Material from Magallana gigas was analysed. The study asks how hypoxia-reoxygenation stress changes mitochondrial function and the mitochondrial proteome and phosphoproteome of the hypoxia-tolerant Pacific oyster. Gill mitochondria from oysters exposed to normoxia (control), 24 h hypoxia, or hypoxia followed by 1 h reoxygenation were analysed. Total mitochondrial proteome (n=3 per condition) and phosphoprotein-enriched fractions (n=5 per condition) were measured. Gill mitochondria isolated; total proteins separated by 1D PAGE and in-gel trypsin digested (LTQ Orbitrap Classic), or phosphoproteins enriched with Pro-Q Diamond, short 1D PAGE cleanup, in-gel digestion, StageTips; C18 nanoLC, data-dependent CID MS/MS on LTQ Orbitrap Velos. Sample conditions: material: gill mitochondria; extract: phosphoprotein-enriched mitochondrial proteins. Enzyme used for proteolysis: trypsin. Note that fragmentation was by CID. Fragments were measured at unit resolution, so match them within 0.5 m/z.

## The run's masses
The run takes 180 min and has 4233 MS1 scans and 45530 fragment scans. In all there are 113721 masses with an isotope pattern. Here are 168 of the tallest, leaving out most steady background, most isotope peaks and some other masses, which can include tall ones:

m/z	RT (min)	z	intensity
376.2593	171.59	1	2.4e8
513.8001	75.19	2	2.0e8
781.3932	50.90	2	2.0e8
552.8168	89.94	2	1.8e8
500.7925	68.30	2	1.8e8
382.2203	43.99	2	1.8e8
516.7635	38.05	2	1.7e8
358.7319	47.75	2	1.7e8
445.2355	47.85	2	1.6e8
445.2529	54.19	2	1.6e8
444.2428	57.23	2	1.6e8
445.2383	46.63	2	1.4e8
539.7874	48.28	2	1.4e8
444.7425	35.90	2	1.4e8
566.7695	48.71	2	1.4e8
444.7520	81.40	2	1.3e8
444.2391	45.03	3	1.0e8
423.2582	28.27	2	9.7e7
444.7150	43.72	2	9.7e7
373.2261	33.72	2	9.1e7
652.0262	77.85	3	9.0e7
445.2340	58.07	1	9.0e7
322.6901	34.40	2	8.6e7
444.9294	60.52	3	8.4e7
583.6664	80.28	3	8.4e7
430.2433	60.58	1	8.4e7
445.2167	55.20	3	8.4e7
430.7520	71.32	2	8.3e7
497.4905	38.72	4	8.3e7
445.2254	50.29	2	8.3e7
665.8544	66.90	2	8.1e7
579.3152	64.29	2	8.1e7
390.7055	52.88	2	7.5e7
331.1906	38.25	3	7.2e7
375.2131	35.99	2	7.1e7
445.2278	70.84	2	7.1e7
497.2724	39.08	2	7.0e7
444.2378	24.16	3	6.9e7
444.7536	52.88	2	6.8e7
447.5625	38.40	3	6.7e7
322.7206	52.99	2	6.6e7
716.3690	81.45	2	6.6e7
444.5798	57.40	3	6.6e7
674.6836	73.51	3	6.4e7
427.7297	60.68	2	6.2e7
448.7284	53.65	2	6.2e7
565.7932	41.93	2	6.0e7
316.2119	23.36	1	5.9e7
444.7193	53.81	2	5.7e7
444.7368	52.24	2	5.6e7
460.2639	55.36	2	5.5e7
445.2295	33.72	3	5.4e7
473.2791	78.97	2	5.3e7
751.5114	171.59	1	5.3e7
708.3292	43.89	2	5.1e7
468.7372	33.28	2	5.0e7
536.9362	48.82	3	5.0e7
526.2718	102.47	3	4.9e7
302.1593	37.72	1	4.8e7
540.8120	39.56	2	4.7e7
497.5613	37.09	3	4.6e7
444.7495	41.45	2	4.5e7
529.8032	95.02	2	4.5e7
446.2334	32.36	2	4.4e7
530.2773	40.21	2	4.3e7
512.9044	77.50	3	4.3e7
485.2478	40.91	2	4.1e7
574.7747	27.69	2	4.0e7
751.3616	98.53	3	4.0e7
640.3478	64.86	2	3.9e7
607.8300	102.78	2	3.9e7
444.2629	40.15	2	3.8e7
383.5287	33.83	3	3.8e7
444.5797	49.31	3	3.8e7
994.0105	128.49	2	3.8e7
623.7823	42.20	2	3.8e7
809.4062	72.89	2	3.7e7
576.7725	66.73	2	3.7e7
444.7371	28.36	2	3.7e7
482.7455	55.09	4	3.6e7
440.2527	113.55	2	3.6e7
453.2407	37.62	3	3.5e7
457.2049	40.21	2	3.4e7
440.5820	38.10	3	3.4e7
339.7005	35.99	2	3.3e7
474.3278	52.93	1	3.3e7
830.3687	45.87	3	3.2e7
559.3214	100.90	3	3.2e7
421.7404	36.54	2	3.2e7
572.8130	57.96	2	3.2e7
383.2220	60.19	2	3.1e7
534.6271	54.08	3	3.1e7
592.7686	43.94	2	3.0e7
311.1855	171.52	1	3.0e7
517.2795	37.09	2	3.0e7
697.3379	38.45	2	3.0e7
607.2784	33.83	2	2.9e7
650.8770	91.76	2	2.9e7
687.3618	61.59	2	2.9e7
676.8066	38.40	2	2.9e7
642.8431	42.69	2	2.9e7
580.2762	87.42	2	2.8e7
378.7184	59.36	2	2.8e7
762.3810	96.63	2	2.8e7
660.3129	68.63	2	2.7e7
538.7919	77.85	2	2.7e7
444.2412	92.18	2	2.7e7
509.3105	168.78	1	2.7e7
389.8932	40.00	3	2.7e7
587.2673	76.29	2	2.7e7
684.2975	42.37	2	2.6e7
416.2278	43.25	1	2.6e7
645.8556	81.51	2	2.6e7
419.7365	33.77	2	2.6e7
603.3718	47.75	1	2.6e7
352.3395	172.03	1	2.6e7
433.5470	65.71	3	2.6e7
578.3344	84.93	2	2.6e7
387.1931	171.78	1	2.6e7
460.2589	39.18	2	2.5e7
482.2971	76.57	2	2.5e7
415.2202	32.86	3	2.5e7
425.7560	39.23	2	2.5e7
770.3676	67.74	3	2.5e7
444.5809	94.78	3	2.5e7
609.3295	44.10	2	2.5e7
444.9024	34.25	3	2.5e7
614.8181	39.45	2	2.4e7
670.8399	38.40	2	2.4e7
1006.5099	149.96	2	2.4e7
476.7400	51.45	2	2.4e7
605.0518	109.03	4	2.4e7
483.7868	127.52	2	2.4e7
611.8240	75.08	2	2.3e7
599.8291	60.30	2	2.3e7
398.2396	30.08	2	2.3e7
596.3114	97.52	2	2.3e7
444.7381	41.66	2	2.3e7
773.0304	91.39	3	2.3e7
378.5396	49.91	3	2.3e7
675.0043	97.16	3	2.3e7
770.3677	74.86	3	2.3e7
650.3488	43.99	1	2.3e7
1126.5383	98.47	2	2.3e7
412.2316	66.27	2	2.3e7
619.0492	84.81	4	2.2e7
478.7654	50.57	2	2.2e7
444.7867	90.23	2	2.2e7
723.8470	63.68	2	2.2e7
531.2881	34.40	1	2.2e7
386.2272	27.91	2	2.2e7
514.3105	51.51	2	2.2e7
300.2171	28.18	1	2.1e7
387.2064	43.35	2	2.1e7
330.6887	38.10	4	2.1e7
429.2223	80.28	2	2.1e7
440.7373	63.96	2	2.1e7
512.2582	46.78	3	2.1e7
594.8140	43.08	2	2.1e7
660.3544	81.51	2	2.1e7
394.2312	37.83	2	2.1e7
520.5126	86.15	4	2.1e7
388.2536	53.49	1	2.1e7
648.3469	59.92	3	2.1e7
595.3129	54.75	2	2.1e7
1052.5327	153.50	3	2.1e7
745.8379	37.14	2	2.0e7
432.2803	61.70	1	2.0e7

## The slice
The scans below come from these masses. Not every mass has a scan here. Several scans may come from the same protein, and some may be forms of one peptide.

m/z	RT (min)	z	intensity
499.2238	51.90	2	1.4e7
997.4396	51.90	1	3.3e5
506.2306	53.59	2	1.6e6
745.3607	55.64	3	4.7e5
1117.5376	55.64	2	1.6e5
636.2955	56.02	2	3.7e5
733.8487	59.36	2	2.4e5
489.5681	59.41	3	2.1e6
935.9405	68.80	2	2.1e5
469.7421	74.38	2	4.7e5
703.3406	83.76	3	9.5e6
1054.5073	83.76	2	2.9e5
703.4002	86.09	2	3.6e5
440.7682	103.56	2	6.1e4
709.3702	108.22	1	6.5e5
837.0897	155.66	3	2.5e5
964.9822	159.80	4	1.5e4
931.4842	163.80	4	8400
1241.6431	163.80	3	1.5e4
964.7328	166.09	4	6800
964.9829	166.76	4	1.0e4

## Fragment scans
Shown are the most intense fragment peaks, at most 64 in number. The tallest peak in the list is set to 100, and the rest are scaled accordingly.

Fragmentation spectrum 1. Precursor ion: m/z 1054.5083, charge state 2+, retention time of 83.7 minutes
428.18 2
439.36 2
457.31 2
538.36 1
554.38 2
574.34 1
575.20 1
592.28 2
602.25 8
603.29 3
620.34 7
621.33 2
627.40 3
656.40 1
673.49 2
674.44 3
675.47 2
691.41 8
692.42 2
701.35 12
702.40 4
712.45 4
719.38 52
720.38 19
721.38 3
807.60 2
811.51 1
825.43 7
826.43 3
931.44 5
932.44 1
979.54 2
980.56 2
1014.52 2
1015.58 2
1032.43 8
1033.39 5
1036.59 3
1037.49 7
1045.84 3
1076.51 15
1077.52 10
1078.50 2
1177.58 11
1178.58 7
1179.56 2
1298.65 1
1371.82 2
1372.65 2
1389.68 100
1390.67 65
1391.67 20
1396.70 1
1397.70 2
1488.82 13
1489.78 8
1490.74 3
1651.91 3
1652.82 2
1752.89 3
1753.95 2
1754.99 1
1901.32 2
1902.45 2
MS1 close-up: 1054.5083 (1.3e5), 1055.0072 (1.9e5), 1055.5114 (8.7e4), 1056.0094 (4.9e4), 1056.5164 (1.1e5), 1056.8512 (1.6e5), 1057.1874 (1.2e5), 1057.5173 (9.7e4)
Explained peaks:
y6	712.45
y10	1076.51
y11 +T	1177.58
y13 +PD	1389.68
y14 +V	1488.82
y15 +Y	1651.91
y16 +T	1752.89
b5	620.34
b6 +V	719.38
b8 +PD	931.44
b9 +T	1032.43
b13	1396.70
b5-H2O	602.25
b6-H2O	701.35
b9-H2O	1014.52
a6	691.41
b5 isotope	621.33
b6-H2O isotope	702.40
b6 isotope	720.38
b8 isotope	932.44
b9 isotope	1033.39
y10 isotope	1077.52
y11 isotope	1178.58
y13 isotope	1390.67
y14 isotope	1489.78
y15 isotope	1652.82
y16 isotope	1753.95
Putative IDs:
- AHFTYVPDTPPAVYGDTTR, 99%

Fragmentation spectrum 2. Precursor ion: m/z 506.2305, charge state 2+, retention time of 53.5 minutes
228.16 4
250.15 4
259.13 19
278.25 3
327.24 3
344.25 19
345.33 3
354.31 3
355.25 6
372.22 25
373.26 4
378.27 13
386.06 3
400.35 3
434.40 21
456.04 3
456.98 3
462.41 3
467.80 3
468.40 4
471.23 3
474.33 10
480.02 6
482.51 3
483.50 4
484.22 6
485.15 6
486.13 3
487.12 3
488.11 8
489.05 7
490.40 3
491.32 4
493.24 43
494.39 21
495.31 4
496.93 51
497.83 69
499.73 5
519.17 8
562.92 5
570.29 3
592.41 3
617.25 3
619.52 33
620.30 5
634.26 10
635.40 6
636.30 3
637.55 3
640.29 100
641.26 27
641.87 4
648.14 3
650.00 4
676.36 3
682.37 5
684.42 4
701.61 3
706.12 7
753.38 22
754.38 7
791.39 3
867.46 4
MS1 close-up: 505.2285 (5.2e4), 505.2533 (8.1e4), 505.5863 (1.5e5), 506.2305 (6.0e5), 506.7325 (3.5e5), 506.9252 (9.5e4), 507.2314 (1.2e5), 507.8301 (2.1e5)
Explained peaks:
y3 +C(pam)GK	378.27
y4 +D	493.24
y5 +F	640.29
y6 +L	753.38
y7 +N	867.46
y7++	434.40
b3 +SGN	259.13
b4 +L	372.22
b6 +FD	634.26
b4-NH3	355.25
b6-NH3	617.25
b7-NH3	791.39
a4	344.25
a5	491.32
parent-H2O++	496.93
b4 isotope	373.26
y5 isotope	641.26
y6 isotope	754.38
Putative IDs:
- SGNLFDC(pam)GK, 75%
- other, 25%

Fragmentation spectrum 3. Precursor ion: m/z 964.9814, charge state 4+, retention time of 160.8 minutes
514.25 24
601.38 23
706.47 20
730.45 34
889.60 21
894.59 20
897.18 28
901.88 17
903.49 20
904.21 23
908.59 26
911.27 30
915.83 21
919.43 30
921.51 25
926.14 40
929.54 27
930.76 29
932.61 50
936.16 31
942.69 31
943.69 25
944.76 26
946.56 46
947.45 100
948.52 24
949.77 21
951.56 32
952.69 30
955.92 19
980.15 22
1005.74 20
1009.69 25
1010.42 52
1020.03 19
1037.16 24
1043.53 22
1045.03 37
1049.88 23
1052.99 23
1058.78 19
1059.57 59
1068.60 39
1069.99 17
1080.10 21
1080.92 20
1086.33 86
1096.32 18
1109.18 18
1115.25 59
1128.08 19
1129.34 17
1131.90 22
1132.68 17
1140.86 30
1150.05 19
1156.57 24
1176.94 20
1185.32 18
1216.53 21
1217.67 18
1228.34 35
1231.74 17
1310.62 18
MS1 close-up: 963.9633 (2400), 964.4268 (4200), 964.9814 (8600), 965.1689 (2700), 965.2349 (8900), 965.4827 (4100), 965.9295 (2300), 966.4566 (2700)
Explained peaks:
y4	514.25
y5 +S	601.38
y6 +E	730.45
b17++	897.18
b18++ +A	932.61
b31+++	1115.25
b34+++ +PIE	1228.34
b20-H2O++	1009.69
Putative IDs:
- LLVAHEATHTMGFAAEIAATVQSEC(cam)FLNLESPIER picked at isotope +1, 70%
- other, 30%

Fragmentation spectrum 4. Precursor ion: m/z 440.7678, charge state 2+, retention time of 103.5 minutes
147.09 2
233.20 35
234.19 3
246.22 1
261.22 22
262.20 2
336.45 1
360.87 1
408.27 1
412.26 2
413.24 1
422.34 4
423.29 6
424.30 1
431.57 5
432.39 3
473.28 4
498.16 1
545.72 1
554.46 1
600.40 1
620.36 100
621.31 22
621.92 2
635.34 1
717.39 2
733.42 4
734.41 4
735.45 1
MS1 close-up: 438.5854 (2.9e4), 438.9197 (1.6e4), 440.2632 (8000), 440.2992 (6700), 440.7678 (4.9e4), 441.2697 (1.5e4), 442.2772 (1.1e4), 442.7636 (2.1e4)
Explained peaks:
y1 +K	147.09
y2 +V	246.22
y4 +NI	473.28
y5 +F	620.36
y6 +L	733.42
b2 +FL	261.22
b5 +FNI	635.34
b6 +V	734.41
a2	233.20
y5 isotope	621.31
b6 isotope	735.45
Putative IDs:
- FLFNIVK, 99%

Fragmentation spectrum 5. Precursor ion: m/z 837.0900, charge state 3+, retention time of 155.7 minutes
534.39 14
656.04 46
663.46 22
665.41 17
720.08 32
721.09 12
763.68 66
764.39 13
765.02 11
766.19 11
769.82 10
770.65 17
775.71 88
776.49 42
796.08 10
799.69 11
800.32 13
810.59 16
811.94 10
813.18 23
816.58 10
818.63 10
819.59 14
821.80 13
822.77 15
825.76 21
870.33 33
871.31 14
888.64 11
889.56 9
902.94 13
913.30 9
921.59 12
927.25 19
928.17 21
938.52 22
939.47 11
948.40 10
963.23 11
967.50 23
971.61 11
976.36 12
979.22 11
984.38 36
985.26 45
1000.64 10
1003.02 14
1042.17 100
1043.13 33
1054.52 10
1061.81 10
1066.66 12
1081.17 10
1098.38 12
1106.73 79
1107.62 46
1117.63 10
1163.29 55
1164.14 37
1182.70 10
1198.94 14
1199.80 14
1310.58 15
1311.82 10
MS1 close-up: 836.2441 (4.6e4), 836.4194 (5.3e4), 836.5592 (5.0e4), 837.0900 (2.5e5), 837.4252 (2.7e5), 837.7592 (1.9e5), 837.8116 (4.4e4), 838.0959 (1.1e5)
Explained peaks:
y4	534.39
y5 +M	665.41
y7 +C(cam)L	938.52
y8 +Q	1066.66
y10 +PF	1310.58
y10++	656.04
y11++ +K	720.08
y12++ +S	763.68
y13++ +V	813.18
y14++ +N	870.33
y17++ +DND	1042.17
y18++ +E	1106.73
y19++ +L	1163.29
y19+++	775.71
y20++ +A	1198.94
b9-NH3	967.50
b9 or y16++	984.38
y7 isotope	939.47
Putative IDs:
- LALEDNDNVSKPFQC(cam)LMFLVR, 99%

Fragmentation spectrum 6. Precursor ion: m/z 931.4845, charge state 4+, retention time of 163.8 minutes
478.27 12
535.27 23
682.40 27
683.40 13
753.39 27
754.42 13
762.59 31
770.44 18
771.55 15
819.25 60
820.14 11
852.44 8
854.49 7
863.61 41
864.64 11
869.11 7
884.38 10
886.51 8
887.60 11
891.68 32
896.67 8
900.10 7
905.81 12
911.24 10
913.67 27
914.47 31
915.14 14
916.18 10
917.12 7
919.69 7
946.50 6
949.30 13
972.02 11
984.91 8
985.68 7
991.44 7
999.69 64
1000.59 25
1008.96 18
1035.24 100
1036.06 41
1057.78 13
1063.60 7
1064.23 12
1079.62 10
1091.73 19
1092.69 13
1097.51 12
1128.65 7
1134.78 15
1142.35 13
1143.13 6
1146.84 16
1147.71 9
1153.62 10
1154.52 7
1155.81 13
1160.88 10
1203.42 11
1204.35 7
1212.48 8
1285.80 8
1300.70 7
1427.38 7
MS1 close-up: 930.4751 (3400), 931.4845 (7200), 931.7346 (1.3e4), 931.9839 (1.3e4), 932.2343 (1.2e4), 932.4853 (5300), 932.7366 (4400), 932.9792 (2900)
Explained peaks:
y4	478.27
y5 +G	535.27
y6 +F	682.40
y7 +A	753.39
y8 +V	852.44
y11 +GED	1153.62
y12 +F	1300.70
y17++	891.68
y18++ +D	949.30
y19++ +T	999.69
y20++ +A	1035.24
y21++ +L	1091.73
y22++ +T	1142.35
b7	770.44
b8 +N	884.38
b16++	863.61
b17++ +T	914.47
b22++	1155.81
b24++ +LF	1285.80
b22-H2O++	1146.84
b23-H2O++	1203.42
b27-H2O++	1427.38
y6 isotope	683.40
y7 isotope	754.42
y11 isotope	1154.52
Putative IDs:
- MNLVQAINNTLDLTLATDPTAVLFGEDVAFGGVFR, 90%

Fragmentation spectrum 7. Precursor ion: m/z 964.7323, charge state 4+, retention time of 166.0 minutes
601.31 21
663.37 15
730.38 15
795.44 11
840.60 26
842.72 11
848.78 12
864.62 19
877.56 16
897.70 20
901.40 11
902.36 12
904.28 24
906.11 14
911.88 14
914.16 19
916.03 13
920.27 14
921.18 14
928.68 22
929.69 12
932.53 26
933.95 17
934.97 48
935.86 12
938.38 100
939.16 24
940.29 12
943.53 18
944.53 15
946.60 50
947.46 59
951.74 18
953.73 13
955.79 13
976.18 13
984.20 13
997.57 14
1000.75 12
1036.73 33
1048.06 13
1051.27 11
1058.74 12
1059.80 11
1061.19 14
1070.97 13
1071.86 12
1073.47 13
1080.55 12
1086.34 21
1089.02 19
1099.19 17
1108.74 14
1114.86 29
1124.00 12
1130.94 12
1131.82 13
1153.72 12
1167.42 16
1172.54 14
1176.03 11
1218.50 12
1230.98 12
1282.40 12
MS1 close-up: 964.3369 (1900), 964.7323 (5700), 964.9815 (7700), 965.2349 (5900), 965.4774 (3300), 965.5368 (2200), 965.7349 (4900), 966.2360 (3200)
Explained peaks:
y5	601.31
y6 +E	730.38
y19++	1089.02
y20++ +E	1153.72
b6	663.37
b10	1073.47
b16++	840.60
b18++ +IA	932.53
Putative IDs:
- LLVAHEATHTMGFAAEIAATVQSEC(cam)FLNLESPIER, 90%

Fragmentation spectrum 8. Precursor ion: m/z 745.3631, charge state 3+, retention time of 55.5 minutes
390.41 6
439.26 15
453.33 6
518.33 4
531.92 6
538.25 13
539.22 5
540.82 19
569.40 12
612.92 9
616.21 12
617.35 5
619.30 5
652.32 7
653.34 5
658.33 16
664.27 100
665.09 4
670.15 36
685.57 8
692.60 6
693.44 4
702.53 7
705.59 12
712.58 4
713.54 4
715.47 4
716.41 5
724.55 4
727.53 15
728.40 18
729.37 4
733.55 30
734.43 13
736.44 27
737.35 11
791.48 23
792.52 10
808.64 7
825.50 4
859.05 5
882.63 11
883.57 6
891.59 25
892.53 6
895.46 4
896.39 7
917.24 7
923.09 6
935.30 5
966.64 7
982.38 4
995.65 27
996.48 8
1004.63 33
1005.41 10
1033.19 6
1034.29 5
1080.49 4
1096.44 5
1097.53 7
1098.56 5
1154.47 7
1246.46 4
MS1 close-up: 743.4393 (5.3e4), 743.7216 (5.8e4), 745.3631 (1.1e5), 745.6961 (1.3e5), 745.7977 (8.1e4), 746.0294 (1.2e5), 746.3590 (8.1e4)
Explained peaks:
y4	518.33
y5 +T	619.30
y6 +N	733.55
y7 +Y	896.39
y9 +PS	1080.49
y10++ +G	569.40
y11++ +S	612.92
y13++ +GQ	705.59
y17++	891.59
y19++ +PE	1004.63
b4	453.33
b8	825.50
b11 +GQS	1097.53
b12 +G	1154.47
b14++ +PS	670.15
b17++ +YNT	859.05
b18++ +Q	923.09
y19-H2O++	995.65
b9 or y17-H2O++	882.63
y6 isotope	734.43
b11 isotope	1098.56
Putative IDs:
- LLPEPTSSGQSGPSYNTQSQR, 99%

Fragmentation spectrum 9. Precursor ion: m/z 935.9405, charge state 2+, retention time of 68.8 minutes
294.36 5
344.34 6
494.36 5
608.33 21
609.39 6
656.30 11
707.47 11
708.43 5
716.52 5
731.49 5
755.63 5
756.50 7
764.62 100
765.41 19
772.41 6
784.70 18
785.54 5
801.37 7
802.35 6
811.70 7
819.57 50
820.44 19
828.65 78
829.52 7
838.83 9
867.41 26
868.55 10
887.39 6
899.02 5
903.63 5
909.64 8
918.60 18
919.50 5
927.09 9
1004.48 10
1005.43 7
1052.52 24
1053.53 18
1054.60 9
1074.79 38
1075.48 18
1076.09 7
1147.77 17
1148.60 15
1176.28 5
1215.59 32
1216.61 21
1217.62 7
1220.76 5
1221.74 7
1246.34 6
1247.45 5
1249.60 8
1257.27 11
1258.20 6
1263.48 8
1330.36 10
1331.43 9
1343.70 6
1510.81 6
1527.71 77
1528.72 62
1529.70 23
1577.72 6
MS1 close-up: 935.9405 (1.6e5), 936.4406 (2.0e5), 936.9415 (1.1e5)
Explained peaks:
y2 +FK	294.36
y4 +TV	494.36
y5 +N	608.33
y6 +V	707.47
y7 +C(cam)	867.41
y9 +NA	1052.52
y10 +Y	1215.59
y11 +Q	1343.70
y13 +PS	1527.71
y13++	764.62
y14++ +Q	828.65
b3 +SQQ	344.34
b6 +PSQ	656.30
b9 +YNA	1004.48
b11 +C(cam)V	1263.48
b14 +NTV	1577.72
y13-NH3	1510.81
b7-H2O	801.37
y14-H2O++ or b7	819.57
parent-H2O++	927.09
y5 isotope	609.39
y6 isotope	708.43
y7 isotope	868.55
b9 isotope	1005.43
y9 isotope	1053.53
y10 isotope	1216.61
y13 isotope	1528.72
Putative IDs:
- SQQPSQYNAC(cam)VNTVFK, 99%

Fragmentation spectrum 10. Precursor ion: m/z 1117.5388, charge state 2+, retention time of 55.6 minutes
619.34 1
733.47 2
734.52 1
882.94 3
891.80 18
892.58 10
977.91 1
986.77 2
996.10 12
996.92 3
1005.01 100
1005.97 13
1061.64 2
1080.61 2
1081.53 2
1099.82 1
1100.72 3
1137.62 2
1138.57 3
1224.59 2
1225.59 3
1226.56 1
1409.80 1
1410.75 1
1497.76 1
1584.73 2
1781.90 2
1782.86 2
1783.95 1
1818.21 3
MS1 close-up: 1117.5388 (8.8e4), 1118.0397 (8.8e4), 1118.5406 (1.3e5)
Same neutral mass as scan 8, at another charge and at about the same time. Recurring here: scan 8's y5, y6 and y17++.
Explained peaks:
y5	619.34
y6 +N	733.47
y11	1224.59
y17++	891.80
y6 isotope	734.52
Putative IDs:
- LLPEPTSSGQSGPSYNTQSQR, 90%

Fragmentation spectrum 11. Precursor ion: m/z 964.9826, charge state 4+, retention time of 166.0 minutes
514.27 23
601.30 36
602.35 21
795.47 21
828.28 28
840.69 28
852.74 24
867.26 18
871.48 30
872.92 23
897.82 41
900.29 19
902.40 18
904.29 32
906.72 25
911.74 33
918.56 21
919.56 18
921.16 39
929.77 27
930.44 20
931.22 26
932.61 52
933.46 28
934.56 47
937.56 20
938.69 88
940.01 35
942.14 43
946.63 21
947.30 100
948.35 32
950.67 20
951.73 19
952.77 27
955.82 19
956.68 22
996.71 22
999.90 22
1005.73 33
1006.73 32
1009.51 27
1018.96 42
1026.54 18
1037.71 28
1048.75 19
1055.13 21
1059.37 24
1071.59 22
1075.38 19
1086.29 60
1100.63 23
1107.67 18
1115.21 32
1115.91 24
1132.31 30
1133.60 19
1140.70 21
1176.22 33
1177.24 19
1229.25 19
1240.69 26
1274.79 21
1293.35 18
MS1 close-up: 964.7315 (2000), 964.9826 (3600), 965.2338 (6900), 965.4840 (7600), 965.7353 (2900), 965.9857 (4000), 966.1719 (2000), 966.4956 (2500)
Explained peaks: -
Putative IDs: no reliable match

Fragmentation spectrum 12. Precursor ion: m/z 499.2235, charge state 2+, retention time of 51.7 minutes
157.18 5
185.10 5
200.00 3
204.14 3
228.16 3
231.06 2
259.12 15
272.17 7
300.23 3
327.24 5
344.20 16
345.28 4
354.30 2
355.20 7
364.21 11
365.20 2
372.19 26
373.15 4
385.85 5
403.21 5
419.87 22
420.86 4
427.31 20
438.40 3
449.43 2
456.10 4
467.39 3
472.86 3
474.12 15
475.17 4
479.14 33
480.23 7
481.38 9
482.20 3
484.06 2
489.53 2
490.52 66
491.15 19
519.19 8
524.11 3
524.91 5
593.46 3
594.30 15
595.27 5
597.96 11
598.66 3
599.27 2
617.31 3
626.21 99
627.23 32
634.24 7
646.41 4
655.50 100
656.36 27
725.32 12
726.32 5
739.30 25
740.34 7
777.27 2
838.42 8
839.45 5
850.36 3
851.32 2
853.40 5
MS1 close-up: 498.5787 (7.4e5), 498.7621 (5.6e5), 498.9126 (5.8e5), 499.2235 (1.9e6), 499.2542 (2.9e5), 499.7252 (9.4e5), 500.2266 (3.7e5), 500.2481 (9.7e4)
Explained peaks:
y2 +GK	204.14
y3 +C(cam)	364.21
y4 +D	479.14
y5 +F	626.21
y6 +L	739.30
y7 +N	853.40
y7++	427.31
b3 +SGN	259.12
b4 +L	372.19
b5 +F	519.19
b6 +D	634.24
b8 +C(cam)G	851.32
b4-NH3	355.20
b6-NH3	617.31
b7-NH3	777.27
a3	231.06
a4	344.20
parent-H2O++	490.52
y3 isotope	365.20
b4 isotope	373.15
y4 isotope	480.23
y5 isotope	627.23
y6 isotope	740.34
Putative IDs:
- SGNLFDC(cam)GK, 99%

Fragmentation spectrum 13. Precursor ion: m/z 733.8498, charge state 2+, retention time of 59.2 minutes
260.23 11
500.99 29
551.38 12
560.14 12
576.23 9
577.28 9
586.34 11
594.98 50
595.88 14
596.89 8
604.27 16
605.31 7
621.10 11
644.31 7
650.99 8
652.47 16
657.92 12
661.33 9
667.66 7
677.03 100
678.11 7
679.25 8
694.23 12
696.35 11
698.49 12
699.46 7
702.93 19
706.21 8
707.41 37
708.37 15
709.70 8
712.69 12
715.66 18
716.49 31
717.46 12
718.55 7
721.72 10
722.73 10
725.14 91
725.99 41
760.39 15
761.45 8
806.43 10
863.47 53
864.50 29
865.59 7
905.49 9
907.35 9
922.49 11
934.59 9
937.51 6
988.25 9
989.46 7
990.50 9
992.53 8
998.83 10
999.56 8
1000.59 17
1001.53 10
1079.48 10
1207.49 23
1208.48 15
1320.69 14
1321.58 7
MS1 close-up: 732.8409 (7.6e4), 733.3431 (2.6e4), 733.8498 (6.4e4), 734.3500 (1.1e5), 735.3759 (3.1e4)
Explained peaks:
y2 +IK	260.23
y6	707.41
y7 +V	806.43
y8 +G	863.47
y9 +H	1000.59
y9++	500.99
y10++ +T	551.38
y11++ +S	594.98
y12++ +D	652.47
b5	604.27
b6 +G	661.33
b7 +V	760.39
b8 +F	907.35
b11 +NGE	1207.49
b12 +I	1320.69
b5-H2O	586.34
b6-NH3	644.31
a5	576.23
parent-H2O++	725.14
b5 isotope	605.31
y6 isotope	708.37
b7 isotope	761.45
y8 isotope	864.50
y9 isotope	1001.53
b11 isotope	1208.48
b12 isotope	1321.58
Putative IDs:
- YDSTHGVFNGEIK, 99%

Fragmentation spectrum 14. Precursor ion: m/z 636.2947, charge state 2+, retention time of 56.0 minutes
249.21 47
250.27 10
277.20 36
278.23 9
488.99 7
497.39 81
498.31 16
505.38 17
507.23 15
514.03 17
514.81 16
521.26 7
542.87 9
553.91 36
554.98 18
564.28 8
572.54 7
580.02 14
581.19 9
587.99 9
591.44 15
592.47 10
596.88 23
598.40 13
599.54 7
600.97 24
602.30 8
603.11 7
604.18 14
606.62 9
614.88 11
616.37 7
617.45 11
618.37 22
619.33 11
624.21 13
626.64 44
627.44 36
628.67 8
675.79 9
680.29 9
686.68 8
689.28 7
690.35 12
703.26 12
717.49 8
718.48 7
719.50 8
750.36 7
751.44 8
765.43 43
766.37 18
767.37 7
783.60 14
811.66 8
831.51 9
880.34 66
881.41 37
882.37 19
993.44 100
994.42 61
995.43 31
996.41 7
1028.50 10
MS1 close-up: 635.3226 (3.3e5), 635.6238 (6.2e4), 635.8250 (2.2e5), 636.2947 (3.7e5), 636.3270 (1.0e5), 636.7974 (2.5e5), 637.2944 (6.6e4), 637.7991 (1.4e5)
Explained peaks: -
Putative IDs: no reliable match

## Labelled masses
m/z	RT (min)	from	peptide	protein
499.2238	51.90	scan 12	SGNLFDC(cam)GK	2-oxoisovalerate dehydrogenase subunit beta, mitochondrial (K1QL54)
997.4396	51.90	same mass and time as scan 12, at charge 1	SGNLFDC(cam)GK	2-oxoisovalerate dehydrogenase subunit beta, mitochondrial (K1QL54)
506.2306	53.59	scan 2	SGNLFDC(pam)GK (uncertain)	2-oxoisovalerate dehydrogenase subunit beta, mitochondrial (K1QL54), if the peptide is right
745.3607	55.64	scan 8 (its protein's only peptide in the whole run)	LLPEPTSSGQSGPSYNTQSQR	Ragulator complex protein LAMTOR1 (A0A8W8LCN1) (rests on one peptide)
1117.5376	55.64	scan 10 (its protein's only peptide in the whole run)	LLPEPTSSGQSGPSYNTQSQR	Ragulator complex protein LAMTOR1 (A0A8W8LCN1) (rests on one peptide)
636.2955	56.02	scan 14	unlabelled	-
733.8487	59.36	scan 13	YDSTHGVFNGEIK	Glyceraldehyde-3-phosphate dehydrogenase (K1Q350)
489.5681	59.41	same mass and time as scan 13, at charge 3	YDSTHGVFNGEIK	Glyceraldehyde-3-phosphate dehydrogenase (K1Q350)
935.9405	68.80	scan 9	SQQPSQYNAC(cam)VNTVFK	MICOS complex subunit MIC13 (A0A8W8P1Z6)
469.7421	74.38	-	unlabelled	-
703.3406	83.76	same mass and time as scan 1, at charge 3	AHFTYVPDTPPAVYGDTTR	2-oxoisovalerate dehydrogenase subunit beta, mitochondrial (K1QL54)
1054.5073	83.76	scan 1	AHFTYVPDTPPAVYGDTTR	2-oxoisovalerate dehydrogenase subunit beta, mitochondrial (K1QL54)
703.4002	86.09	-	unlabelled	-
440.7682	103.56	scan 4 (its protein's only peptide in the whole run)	FLFNIVK	Uncharacterized protein (A0A8W8MZH5) (rests on one peptide)
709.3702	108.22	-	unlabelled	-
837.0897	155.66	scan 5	LALEDNDNVSKPFQC(cam)LMFLVR	GB1/RHD3-type G domain-containing protein (A0A8W8I303)
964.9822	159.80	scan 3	LLVAHEATHTMGFAAEIAATVQSEC(cam)FLNLESPIER picked at isotope +1 (uncertain)	2-oxoisovalerate dehydrogenase subunit beta, mitochondrial (K1QL54), if the peptide is right
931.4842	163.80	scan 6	MNLVQAINNTLDLTLATDPTAVLFGEDVAFGGVFR	2-oxoisovalerate dehydrogenase subunit beta, mitochondrial (K1QL54)
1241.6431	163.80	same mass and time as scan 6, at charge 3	MNLVQAINNTLDLTLATDPTAVLFGEDVAFGGVFR	2-oxoisovalerate dehydrogenase subunit beta, mitochondrial (K1QL54)
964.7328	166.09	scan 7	LLVAHEATHTMGFAAEIAATVQSEC(cam)FLNLESPIER	2-oxoisovalerate dehydrogenase subunit beta, mitochondrial (K1QL54)
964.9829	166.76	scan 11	unlabelled	-

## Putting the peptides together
- Scans 1, 6, 7 and 12: 4 peptides of 2-oxoisovalerate dehydrogenase subunit beta, mitochondrial (CGI_10011089, K1QL54, Magallana gigas). These scans cover residues 33-86, 154-162 and 328-362 of its 395 residues. Scans 2 and 3 may belong here too.